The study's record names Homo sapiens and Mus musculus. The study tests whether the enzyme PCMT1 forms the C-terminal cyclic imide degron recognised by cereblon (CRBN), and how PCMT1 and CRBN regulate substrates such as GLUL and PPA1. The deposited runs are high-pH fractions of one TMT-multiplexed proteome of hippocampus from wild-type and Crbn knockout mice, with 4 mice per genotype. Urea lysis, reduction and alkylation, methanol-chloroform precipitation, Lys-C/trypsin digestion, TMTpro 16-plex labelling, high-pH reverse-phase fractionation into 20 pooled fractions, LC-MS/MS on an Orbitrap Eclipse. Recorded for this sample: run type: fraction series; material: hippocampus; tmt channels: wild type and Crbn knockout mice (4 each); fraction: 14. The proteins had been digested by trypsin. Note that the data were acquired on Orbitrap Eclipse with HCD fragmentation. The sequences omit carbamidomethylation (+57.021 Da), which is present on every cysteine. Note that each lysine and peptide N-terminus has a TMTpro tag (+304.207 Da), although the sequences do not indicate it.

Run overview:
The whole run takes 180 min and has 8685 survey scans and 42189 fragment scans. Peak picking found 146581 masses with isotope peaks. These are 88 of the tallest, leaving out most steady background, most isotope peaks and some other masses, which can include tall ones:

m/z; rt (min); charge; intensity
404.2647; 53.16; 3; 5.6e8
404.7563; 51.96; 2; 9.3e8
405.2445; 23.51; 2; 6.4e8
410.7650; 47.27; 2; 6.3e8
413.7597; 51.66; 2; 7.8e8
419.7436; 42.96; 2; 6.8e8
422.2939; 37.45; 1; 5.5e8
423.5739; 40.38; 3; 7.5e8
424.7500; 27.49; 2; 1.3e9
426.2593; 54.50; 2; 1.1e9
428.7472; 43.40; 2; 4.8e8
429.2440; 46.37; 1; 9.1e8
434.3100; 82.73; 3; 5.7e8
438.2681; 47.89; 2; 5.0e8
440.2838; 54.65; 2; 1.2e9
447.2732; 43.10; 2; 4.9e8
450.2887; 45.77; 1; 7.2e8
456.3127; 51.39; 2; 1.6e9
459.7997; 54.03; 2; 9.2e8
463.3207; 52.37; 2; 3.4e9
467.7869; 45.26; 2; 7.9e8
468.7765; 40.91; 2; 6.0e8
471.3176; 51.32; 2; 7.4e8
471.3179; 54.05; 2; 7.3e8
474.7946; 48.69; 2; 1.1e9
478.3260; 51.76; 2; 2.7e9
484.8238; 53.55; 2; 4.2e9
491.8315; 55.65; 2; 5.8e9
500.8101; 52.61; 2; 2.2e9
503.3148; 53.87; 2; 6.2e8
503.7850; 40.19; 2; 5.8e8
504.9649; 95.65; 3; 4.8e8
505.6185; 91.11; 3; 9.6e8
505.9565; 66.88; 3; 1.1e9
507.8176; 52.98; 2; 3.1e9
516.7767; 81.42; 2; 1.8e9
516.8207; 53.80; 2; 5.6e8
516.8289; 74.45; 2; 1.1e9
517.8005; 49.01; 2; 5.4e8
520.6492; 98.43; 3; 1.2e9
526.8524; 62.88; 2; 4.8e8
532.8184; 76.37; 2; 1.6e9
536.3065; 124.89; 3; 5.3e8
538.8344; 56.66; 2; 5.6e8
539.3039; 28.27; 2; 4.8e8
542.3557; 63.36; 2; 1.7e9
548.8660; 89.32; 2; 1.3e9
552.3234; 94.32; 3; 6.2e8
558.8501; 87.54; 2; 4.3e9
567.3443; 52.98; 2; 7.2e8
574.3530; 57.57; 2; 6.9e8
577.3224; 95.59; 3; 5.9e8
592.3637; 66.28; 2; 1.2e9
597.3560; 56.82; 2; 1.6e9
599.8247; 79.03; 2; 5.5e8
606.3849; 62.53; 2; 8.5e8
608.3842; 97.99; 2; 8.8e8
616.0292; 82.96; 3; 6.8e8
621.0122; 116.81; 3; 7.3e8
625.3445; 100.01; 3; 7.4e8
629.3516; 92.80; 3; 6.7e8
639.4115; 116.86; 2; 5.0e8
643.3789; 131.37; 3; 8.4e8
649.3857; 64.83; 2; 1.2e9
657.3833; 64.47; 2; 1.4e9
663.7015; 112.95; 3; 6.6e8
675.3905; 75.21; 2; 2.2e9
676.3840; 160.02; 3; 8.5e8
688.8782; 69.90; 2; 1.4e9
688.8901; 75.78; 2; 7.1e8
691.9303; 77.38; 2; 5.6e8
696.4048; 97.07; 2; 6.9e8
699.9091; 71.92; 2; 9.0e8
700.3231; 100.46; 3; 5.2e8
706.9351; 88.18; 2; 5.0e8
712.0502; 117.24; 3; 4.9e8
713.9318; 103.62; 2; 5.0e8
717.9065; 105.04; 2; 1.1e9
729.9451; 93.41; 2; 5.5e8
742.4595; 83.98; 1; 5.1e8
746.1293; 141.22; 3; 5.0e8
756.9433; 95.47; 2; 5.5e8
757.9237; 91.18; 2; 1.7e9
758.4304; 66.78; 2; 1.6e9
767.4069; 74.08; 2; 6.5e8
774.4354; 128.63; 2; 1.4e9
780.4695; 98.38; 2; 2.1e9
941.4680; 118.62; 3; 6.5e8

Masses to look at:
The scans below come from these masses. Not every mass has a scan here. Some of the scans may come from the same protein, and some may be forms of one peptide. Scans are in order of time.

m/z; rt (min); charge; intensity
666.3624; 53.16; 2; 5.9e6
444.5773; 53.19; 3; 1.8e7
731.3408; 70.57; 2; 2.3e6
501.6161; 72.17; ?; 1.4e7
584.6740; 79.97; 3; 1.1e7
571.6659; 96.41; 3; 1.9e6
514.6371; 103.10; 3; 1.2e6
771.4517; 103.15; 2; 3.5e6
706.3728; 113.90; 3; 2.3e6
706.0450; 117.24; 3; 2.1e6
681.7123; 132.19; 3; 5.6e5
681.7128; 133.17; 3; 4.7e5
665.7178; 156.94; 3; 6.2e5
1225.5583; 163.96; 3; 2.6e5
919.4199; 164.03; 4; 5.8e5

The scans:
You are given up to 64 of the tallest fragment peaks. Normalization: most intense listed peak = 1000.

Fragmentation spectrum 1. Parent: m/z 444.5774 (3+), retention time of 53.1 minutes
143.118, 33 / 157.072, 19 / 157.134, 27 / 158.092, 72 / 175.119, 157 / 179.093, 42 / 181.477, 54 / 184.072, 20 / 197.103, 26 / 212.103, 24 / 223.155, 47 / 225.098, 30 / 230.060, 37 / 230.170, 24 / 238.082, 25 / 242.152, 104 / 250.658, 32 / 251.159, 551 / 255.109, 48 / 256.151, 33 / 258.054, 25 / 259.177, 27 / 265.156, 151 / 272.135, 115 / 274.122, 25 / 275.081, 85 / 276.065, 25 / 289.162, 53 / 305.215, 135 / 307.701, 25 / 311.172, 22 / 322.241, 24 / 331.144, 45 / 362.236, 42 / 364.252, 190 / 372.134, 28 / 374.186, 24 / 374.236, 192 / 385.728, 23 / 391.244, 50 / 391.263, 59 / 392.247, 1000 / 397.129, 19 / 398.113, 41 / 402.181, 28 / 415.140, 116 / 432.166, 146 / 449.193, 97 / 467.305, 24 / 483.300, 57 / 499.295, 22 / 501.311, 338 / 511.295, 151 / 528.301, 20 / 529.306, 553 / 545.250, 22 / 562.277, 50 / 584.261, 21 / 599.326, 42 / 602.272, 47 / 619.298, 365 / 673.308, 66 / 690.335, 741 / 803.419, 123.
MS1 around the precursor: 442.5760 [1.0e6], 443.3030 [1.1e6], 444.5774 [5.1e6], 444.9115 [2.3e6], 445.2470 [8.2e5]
Sequence: SHIAGLCNR
Confidence: very strong
Not ruled out: nothing close
Source protein: Sodium/potassium-transporting ATPase subunit alpha-3 (Atp1a3, Q6PIC6)
Annotated peaks: y1 (175.119); y2 (289.162); y3 (449.193); y3²⁺ (225.098); y4 (562.277); y5 (619.298); y6 (690.335); y7 (803.419); b1 (392.247); b2 (529.306); b2²⁺ (265.156); b5²⁺ (385.728); y1-NH3 (158.092); y2-NH3 (272.135); y3-NH3 (432.166); y4-NH3 (545.250); y5-NH3 (602.272); y6-NH3 (673.308); b2-H2O (511.295); b2-H2O²⁺ (256.151); a1 (364.252); a2 (501.311); int(IAG) (242.152); int(LC) (274.122); int(CN) (275.081); int(GLC) (331.144); int(AGLC) (402.181); cleaved tag (305.215)

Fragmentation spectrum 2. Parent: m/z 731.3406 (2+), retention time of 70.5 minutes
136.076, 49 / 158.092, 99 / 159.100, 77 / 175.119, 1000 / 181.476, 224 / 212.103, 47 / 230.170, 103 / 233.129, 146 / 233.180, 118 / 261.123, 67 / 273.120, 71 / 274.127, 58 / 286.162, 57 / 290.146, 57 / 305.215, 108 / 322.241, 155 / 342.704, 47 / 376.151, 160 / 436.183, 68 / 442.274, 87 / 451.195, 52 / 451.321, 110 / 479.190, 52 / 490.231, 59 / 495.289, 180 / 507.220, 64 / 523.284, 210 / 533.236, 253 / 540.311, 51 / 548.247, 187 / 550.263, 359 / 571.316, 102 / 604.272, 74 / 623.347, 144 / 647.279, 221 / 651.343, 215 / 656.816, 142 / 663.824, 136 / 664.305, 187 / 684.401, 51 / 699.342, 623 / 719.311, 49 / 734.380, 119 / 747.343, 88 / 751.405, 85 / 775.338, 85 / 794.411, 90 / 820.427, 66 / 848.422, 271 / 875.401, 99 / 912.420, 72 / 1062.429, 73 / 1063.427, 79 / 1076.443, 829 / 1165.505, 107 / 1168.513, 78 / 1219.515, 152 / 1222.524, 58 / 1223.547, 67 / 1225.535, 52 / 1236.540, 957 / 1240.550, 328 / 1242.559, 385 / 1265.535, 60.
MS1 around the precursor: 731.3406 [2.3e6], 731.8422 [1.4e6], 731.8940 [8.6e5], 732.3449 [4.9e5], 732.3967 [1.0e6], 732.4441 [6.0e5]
Sequence: W(+31.99)QM(+15.99)NPYDR
Confidence: strong
Not ruled out: nothing close
Source protein: ATP-dependent RNA helicase DDX1 (Ddx1, Q91VR5)
Annotated peaks: y1 (175.119); y2 (290.146); y4 (550.263); y5 (664.305); b1 (523.284); b2 (651.343); b4 (912.420); y1-NH3 (158.092); y2-NH3 (273.120); y3-NH3 (436.183); y4-NH3 (533.236); y5-NH3 (647.279); y6-CH4SO (747.343); y7-CH4SO (875.401); b3-CH4SO (734.380); b4-CH4SO (848.422); a1 (495.289); a2 (623.347); precursor-CH4SO²⁺ (699.342); int(PYD) (376.151); immonium Y (136.076); cleaved tag (305.215)

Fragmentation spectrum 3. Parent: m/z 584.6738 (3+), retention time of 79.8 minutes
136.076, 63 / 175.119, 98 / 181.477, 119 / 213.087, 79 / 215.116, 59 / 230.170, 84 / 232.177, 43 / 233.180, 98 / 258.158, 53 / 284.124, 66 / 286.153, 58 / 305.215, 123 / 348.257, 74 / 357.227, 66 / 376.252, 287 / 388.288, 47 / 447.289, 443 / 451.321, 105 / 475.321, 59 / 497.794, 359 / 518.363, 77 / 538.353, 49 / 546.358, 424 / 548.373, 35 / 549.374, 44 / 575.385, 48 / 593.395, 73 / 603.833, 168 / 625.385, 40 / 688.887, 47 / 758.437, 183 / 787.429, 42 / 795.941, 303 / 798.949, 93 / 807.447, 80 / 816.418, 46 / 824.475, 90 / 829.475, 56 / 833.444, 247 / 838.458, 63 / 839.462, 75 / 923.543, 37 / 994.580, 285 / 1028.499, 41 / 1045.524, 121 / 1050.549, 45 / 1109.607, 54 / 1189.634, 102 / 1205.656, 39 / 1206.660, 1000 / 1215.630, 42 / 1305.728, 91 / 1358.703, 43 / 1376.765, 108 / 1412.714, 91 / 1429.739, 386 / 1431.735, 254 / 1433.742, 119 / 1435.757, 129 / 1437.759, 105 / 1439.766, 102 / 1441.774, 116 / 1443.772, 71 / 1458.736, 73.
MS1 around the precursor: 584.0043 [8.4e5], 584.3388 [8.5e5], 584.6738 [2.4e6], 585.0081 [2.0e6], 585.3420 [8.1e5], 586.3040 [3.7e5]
Sequence: AAVPDAVGKCR
Confidence: very strong
Not ruled out: nothing close
Source protein: Sodium/potassium-transporting ATPase subunit alpha-3 (Atp1a3, Q6PIC6) (or a close relative)
Annotated peaks: y1 (175.119); y4 (824.475); y5 (923.543); y6 (994.580); y6²⁺ (497.794); y7 (1109.607); y8 (1206.660); y8²⁺ (603.833); y9 (1305.728); y10 (1376.765); y10²⁺ (688.887); b1 (376.252); b2 (447.289); b3 (546.358); b5 (758.437); b6 (829.475); y4-NH3 (807.447); y8-NH3 (1189.634); a1 (348.257); a3 (518.363); int(PD) (213.087); int(PDA) (284.124); cleaved tag (305.215)

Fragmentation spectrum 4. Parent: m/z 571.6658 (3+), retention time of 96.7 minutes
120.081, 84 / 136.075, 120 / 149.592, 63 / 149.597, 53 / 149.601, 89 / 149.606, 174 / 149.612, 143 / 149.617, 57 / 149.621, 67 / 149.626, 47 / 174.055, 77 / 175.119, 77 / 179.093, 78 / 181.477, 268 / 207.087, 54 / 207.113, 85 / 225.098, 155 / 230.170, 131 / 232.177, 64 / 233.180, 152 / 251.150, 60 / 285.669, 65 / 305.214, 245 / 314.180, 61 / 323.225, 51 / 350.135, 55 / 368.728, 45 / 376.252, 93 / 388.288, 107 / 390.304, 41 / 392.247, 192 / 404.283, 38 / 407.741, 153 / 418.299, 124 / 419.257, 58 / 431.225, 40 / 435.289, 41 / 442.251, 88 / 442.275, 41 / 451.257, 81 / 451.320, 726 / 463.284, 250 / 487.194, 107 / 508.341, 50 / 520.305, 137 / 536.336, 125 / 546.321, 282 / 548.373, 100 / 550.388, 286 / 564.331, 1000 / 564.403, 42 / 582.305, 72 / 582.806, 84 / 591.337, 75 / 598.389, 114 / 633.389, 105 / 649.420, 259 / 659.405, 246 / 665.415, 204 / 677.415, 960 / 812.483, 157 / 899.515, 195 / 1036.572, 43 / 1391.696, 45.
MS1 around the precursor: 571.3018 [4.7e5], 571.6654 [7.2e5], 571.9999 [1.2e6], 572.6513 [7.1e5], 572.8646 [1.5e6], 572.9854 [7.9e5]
Sequence: SATLHSFDVK
Confidence: very strong
Not ruled out: nothing close
Source protein: ATP-dependent RNA helicase DDX1 (Ddx1, Q91VR5)
Annotated peaks: y1 (451.320); y2 (550.388); y3 (665.415); y4 (812.483); y5 (899.515); y6 (1036.572); b1 (392.247); b2 (463.284); b3 (564.331); b4 (677.415); b5²⁺ (407.741); b6²⁺ (451.257); b8²⁺ (582.305); b3-H2O (546.321); b4-H2O (659.405); b6-H2O²⁺ (442.251); a2 (435.289); a3 (536.336); a4 (649.420); int(HS-H2O) (207.087); int(HS) (225.098); int(LH) (251.150); int(SFD) (350.135); int(HSFD) (487.194); immonium F (120.081); cleaved tag (305.214); b8²⁺ M+1 (582.806)

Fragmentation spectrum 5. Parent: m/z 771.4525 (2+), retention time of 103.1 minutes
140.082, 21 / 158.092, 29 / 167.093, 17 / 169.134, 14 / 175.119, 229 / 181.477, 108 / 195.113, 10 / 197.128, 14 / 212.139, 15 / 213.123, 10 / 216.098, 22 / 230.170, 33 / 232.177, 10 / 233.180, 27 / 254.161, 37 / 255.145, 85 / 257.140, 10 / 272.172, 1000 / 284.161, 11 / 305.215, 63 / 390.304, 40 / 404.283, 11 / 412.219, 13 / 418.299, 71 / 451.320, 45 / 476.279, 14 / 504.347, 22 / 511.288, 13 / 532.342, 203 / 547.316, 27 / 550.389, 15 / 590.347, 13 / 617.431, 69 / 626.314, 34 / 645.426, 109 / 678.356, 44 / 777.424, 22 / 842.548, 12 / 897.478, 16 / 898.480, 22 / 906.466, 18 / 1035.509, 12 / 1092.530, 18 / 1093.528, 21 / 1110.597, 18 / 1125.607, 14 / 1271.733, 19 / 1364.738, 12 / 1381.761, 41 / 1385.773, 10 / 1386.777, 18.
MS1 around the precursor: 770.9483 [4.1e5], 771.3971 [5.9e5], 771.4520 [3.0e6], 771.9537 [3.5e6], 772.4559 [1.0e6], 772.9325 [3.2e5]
Sequence: LNIPVSQVN(+0.98)PR
Confidence: strong
Not ruled out: nothing close
Source protein: Sodium/potassium-transporting ATPase subunit alpha-3 (Atp1a3, Q6PIC6) (or a close relative)
Annotated peaks: y1 (175.119); y2 (272.172); y8 (897.478); b1 (418.299); b2 (532.342); b3 (645.426); y1-NH3 (158.092); y2-H2O (254.161); y2-NH3 (255.145); a1 (390.304); a2 (504.347); a3 (617.431); int(PV-CO) (169.134); int(PV) (197.128); int(SQ) (216.098); int(PVS) (284.161); int(PVSQ) (412.219); int(PVSQV) (511.288); int(PVSQVN(+0.98)) (626.314); cleaved tag (305.215)

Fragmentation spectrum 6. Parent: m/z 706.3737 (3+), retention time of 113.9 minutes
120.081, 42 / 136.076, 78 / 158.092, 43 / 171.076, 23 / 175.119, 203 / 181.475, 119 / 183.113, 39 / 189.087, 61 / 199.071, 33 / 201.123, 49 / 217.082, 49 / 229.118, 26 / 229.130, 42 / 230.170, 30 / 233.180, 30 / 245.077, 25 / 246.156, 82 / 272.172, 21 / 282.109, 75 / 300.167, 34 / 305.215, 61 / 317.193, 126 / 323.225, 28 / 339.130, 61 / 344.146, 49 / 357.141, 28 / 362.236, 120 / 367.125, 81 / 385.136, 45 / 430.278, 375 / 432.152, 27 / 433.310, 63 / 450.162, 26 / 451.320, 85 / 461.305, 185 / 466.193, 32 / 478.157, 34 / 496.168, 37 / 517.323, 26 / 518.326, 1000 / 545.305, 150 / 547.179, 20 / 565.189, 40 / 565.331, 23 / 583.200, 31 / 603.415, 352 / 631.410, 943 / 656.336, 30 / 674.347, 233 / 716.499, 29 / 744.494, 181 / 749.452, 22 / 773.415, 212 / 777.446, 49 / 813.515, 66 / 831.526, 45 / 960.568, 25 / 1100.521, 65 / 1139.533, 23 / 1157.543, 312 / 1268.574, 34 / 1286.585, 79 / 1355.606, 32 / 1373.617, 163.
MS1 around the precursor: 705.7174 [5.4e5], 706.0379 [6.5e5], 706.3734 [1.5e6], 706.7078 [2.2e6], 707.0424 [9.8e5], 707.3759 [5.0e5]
Sequence: GVGIISEGN(-17.03)ETVEDIAAR
Confidence: moderate
Not ruled out: nothing close
Source protein: Sodium/potassium-transporting ATPase subunit alpha-3 (Atp1a3, Q6PIC6) (or a close relative), if the peptide is right
Annotated peaks: y1 (175.119); y2 (246.156); y3 (317.193); y4 (430.278); y5 (545.305); y6 (674.347); y7 (773.415); y10 (1100.521); y11 (1157.543); y12 (1286.585); y13 (1373.617); b1 (362.236); b2 (461.305); b3 (518.326); b4 (631.410); b5 (744.494); b6 (831.526); b7 (960.568); y1-NH3 (158.092); y2-NH3 (229.130); y3-NH3 (300.167); y6-H2O (656.336); y11-H2O (1139.533); y12-H2O (1268.574); y13-H2O (1355.606); b6-H2O (813.515); a2 (433.310); a4 (603.415); a5 (716.499); int(IS-H2O) (183.113); int(SE-CO) (189.087); int(SE-H2O) (199.071); int(IS) (201.123); int(SE) (217.082); int(VE) (229.118); int(ED) (245.077); int(VED) (344.146); int(GN(-17.03)ET) (385.136); cleaved tag (305.215)

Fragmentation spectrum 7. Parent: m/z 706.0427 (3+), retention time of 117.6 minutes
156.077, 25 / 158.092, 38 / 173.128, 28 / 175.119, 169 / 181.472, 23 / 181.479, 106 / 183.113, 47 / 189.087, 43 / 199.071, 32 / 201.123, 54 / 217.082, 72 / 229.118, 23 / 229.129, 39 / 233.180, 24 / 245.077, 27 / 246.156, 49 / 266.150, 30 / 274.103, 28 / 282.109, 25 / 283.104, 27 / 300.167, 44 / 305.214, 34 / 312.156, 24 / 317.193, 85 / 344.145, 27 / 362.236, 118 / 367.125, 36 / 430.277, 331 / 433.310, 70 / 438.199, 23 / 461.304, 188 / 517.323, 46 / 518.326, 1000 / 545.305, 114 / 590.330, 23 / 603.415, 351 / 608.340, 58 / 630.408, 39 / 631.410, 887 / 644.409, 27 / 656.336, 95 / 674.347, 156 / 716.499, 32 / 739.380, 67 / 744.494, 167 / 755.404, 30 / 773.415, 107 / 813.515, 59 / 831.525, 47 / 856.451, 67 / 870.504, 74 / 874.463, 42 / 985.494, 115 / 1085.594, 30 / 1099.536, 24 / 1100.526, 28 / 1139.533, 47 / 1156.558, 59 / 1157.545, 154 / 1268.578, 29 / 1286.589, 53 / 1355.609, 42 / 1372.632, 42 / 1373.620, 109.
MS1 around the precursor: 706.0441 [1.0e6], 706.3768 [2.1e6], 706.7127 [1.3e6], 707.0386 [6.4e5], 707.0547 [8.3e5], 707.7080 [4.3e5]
Sequence: GVGIISEGNE(-18.01)TVEDIAAR
Confidence: weak
Not ruled out: GVGIISEGNET(-18.01)VEDIAAR - very weak
Positional isomers that this scan does not fully resolve.
Source protein: Sodium/potassium-transporting ATPase subunit alpha-3 (Atp1a3, Q6PIC6) (or a close relative)
Annotated peaks (top candidate): y1 (175.119); y2 (246.156); y3 (317.193); y4 (430.277); y5 (545.305); y6 (674.347); y7 (773.415); y8 (874.463); y9 (985.494); y10 (1099.536); y11 (1156.558); y13 (1372.632); b1 (362.236); b2 (461.304); b3 (518.326); b4 (631.410); b5 (744.494); b6 (831.525); y1-NH3 (158.092); y2-NH3 (229.129); y3-NH3 (300.167); y6-H2O (656.336); y7-H2O (755.404); y8-H2O (856.451); y11-NH3 (1139.533); y12-NH3 (1268.578); y13-NH3 (1355.609); b6-H2O (813.515); a2 (433.310); a4 (603.415); a5 (716.499); int(IS-CO) (173.128); int(IS-H2O) (183.113); int(SE-CO) (189.087); int(SE-H2O) (199.071); int(IS) (201.123); int(SE) (217.082); int(VE) (229.118); int(ED) (245.077); int(SEG) (274.103); int(GNE(-18.01)) (283.104); int(E(-18.01)TV) (312.156); int(VED) (344.145); cleaved tag (305.214)

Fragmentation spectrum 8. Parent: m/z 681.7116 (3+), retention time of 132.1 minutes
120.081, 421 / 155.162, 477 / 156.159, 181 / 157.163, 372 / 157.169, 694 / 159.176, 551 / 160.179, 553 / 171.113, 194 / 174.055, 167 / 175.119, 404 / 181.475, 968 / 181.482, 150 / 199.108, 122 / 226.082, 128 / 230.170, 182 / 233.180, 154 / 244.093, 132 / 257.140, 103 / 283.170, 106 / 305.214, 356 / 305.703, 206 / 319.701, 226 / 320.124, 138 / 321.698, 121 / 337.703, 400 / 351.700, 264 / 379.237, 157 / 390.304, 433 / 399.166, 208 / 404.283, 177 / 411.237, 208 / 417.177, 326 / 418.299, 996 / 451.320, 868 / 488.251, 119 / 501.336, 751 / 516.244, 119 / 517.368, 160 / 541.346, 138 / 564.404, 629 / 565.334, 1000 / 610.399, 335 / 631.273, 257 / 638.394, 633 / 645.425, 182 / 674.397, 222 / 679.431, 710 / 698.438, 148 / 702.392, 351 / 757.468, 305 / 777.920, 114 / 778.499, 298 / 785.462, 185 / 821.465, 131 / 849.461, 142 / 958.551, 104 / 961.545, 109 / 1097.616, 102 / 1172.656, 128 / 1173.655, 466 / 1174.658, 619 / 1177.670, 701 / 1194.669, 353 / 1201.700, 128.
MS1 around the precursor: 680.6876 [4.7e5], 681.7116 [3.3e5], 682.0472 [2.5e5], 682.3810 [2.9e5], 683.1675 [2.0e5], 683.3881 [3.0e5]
Sequence: IM(+15.99)HFPTW(+31.99)VDLK
Confidence: strong
Not ruled out: nothing close
Source protein: ATP-dependent RNA helicase DDX1 (Ddx1, Q91VR5)
Annotated peaks: y1 (451.320); y2 (564.404); y3 (679.431); y4 (778.499); y6 (1097.616); y7 (1194.669); b1 (418.299); b2 (565.334); b3 (702.392); b3²⁺ (351.700); b4 (849.461); b2-CH4SO (501.336); b3-CH4SO (638.394); b4-CH4SO (785.462); a1 (390.304); a3 (674.397); a4 (821.465); int(PTW(+31.99)-H2O) (399.166); int(PTW(+31.99)) (417.177); int(PTW(+31.99)V) (516.244); int(PTW(+31.99)VD) (631.273); immonium F (120.081); cleaved tag (305.214)

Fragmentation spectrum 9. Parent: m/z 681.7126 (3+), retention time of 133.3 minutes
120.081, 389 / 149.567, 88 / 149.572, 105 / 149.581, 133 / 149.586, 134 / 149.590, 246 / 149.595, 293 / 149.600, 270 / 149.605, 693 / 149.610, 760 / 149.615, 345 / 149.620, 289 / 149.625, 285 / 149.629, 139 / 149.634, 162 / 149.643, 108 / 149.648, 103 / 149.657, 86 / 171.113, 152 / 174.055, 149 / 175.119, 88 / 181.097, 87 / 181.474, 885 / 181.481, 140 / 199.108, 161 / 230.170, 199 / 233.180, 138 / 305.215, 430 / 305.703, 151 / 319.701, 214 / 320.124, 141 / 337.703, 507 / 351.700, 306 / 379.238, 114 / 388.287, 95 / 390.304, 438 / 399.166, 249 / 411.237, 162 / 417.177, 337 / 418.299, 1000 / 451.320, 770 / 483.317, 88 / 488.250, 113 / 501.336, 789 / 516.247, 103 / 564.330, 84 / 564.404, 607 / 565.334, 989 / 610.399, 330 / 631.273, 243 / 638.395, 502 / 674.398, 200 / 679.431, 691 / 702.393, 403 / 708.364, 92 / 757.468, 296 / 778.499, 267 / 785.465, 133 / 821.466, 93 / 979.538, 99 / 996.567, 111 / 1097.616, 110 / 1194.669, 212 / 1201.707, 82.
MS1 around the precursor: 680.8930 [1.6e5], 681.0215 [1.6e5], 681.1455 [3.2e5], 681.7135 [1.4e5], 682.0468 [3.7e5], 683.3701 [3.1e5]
The same precursor as scan 8. Shared peaks include that scan's b3, b3²⁺, y1, y2, y3, y4, y6 and y7.
Sequence: IM(+15.99)HFPTW(+31.99)VDLK
Confidence: strong
Not ruled out: nothing close
Source protein: ATP-dependent RNA helicase DDX1 (Ddx1, Q91VR5)
Annotated peaks: y1 (451.320); y2 (564.404); y3 (679.431); y4 (778.499); y5 (996.567); y6 (1097.616); y7 (1194.669); b1 (418.299); b2 (565.334); b3 (702.393); b3²⁺ (351.700); y5-NH3 (979.538); b2-CH4SO (501.336); b3-CH4SO (638.395); b4-CH4SO (785.465); a1 (390.304); a3 (674.398); int(PTW(+31.99)-H2O) (399.166); int(PTW(+31.99)) (417.177); int(PTW(+31.99)V) (516.247); int(PTW(+31.99)VD) (631.273); immonium F (120.081); cleaved tag (305.215)

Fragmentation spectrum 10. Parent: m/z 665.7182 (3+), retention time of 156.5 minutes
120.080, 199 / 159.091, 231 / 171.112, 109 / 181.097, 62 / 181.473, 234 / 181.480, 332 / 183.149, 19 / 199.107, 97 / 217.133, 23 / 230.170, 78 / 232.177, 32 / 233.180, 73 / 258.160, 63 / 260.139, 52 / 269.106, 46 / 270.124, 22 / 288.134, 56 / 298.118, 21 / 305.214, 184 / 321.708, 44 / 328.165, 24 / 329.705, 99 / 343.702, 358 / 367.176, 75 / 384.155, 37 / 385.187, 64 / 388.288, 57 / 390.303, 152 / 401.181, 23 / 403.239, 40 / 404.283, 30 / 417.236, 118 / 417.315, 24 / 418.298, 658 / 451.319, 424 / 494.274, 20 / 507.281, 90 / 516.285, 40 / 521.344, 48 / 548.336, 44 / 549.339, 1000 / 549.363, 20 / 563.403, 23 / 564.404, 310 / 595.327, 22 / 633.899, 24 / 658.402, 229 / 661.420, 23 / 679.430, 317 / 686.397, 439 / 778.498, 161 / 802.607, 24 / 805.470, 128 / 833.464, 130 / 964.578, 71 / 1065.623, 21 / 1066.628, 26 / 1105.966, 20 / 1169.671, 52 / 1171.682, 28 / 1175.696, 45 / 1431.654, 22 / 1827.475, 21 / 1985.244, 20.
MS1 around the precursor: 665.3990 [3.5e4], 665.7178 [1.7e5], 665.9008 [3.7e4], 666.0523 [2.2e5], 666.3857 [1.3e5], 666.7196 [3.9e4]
Compared with scan 8, the neutral mass is about 47.98 Da lighter. Recurring here: scan 8's b1, y1, y2, y3 and y4.
Sequence: IMHFPTWVDLK
Confidence: very strong
Not ruled out: nothing close
Source protein: ATP-dependent RNA helicase DDX1 (Ddx1, Q91VR5)
Annotated peaks: y1 (451.319); y2 (564.404); y3 (679.430); y4 (778.498); y5 (964.578); y6 (1065.623); b1 (418.298); b2 (549.339); b3 (686.397); b3²⁺ (343.702); b4 (833.464); b4²⁺ (417.236); b6²⁺ (516.285); y3-H2O (661.420); b6-H2O²⁺ (507.281); a1 (390.303); a2 (521.344); a3 (658.402); a4 (805.470); int(PT-CO) (171.112); int(PT-H2O) (181.097); int(PT) (199.107); int(TW-CO) (260.139); int(MH) (269.106); int(TW-H2O) (270.124); int(TW) (288.134); int(PTW-H2O) (367.176); int(PTW) (385.187); int(WVD) (401.181); immonium F (120.080); immonium W (159.091); cleaved tag (305.214); y6 M+1 (1066.628)

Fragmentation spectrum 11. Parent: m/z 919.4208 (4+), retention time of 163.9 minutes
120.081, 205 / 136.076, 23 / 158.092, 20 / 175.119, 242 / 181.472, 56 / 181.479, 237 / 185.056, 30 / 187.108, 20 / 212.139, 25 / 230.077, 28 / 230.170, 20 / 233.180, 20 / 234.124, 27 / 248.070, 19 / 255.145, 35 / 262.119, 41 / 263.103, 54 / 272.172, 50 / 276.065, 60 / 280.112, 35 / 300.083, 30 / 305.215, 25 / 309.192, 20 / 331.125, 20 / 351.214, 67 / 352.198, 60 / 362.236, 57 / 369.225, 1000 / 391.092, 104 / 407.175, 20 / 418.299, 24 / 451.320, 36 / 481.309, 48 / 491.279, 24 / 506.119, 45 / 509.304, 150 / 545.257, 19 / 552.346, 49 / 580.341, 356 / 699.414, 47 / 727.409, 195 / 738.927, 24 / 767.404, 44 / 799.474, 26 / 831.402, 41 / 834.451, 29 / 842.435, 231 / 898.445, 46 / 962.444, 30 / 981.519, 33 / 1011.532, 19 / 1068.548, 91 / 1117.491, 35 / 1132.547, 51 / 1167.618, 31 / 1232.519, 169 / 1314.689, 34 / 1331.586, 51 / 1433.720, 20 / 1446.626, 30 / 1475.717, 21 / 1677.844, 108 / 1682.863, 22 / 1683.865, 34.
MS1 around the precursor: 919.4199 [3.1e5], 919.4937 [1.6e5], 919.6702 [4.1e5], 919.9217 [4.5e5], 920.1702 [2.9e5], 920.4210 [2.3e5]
Sequence: GFAFDCDDVNFTTDNLCFVGLMSM(+15.99)IDPPR
Confidence: strong
Not ruled out: nothing close
Source protein: Sodium/potassium-transporting ATPase subunit alpha-3 (Atp1a3, Q6PIC6)
Annotated peaks: y1 (175.119); y2 (272.172); y3 (369.225); y7 (831.402); y8 (962.444); y10 (1132.547); b1 (362.236); b2 (509.304); b3 (580.341); b4 (727.409); b5 (842.435); b7 (1117.491); b8 (1232.519); b9 (1331.586); y1-NH3 (158.092); y2-NH3 (255.145); y3-H2O (351.214); y3-NH3 (352.198); y7-CH4SO (767.404); y8-CH4SO (898.445); y9-CH4SO (1011.532); y10-CH4SO (1068.548); y11-CH4SO (1167.618); y12-CH4SO (1314.689); a2 (481.309); a3 (552.346); a4 (699.414); int(DN) (230.077); int(NF-CO) (234.124); int(DC-CO) (248.070); int(NF) (262.119); int(FD) (263.103); int(DC) (276.065); int(TDN) (331.125); int(DCD) (391.092); int(CFV) (407.175); int(DCDD) (506.119); immonium F (120.081); cleaved tag (305.215)

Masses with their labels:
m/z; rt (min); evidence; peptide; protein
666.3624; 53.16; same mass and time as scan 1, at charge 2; SHIAGLCNR; Atp1a3
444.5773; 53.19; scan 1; SHIAGLCNR; Atp1a3
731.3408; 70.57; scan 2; W(+31.99)QM(+15.99)NPYDR; Ddx1
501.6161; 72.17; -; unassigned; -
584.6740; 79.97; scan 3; AAVPDAVGKCR; Atp1a3 (or a close relative)
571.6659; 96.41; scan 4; SATLHSFDVK; Ddx1
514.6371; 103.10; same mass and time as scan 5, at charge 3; LNIPVSQVN(+0.98)PR; Atp1a3 (or a close relative)
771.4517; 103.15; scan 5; LNIPVSQVN(+0.98)PR; Atp1a3 (or a close relative)
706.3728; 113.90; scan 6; GVGIISEGN(-17.03)ETVEDIAAR (uncertain); Atp1a3 (or a close relative), if the peptide is right
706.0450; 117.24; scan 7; GVGIISEGNE(-18.01)TVEDIAAR (site uncertain); Atp1a3 (or a close relative)
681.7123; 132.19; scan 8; IM(+15.99)HFPTW(+31.99)VDLK; Ddx1
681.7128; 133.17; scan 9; IM(+15.99)HFPTW(+31.99)VDLK; Ddx1
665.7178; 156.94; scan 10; IMHFPTWVDLK; Ddx1
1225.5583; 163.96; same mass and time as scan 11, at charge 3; GFAFDCDDVNFTTDNLCFVGLMSM(+15.99)IDPPR; Atp1a3
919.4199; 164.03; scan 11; GFAFDCDDVNFTTDNLCFVGLMSM(+15.99)IDPPR; Atp1a3

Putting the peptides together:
- Scans 1, 3, 5, 7 and 11: 5 peptides of Sodium/potassium-transporting ATPase subunit alpha-3 (Atp1a3, Q6PIC6). These scans cover residues 412-420, 558-597 and 620-648 of its 1013 residues. 3 of the peptides could also come from a close relative. Scan 6 may belong here too.
- Scans 2, 4, 8, 9 and 10: 3 peptides of ATP-dependent RNA helicase DDX1 (Ddx1, Q91VR5). These scans cover residues 91-98, 407-416 and 422-432 of its 740 residues.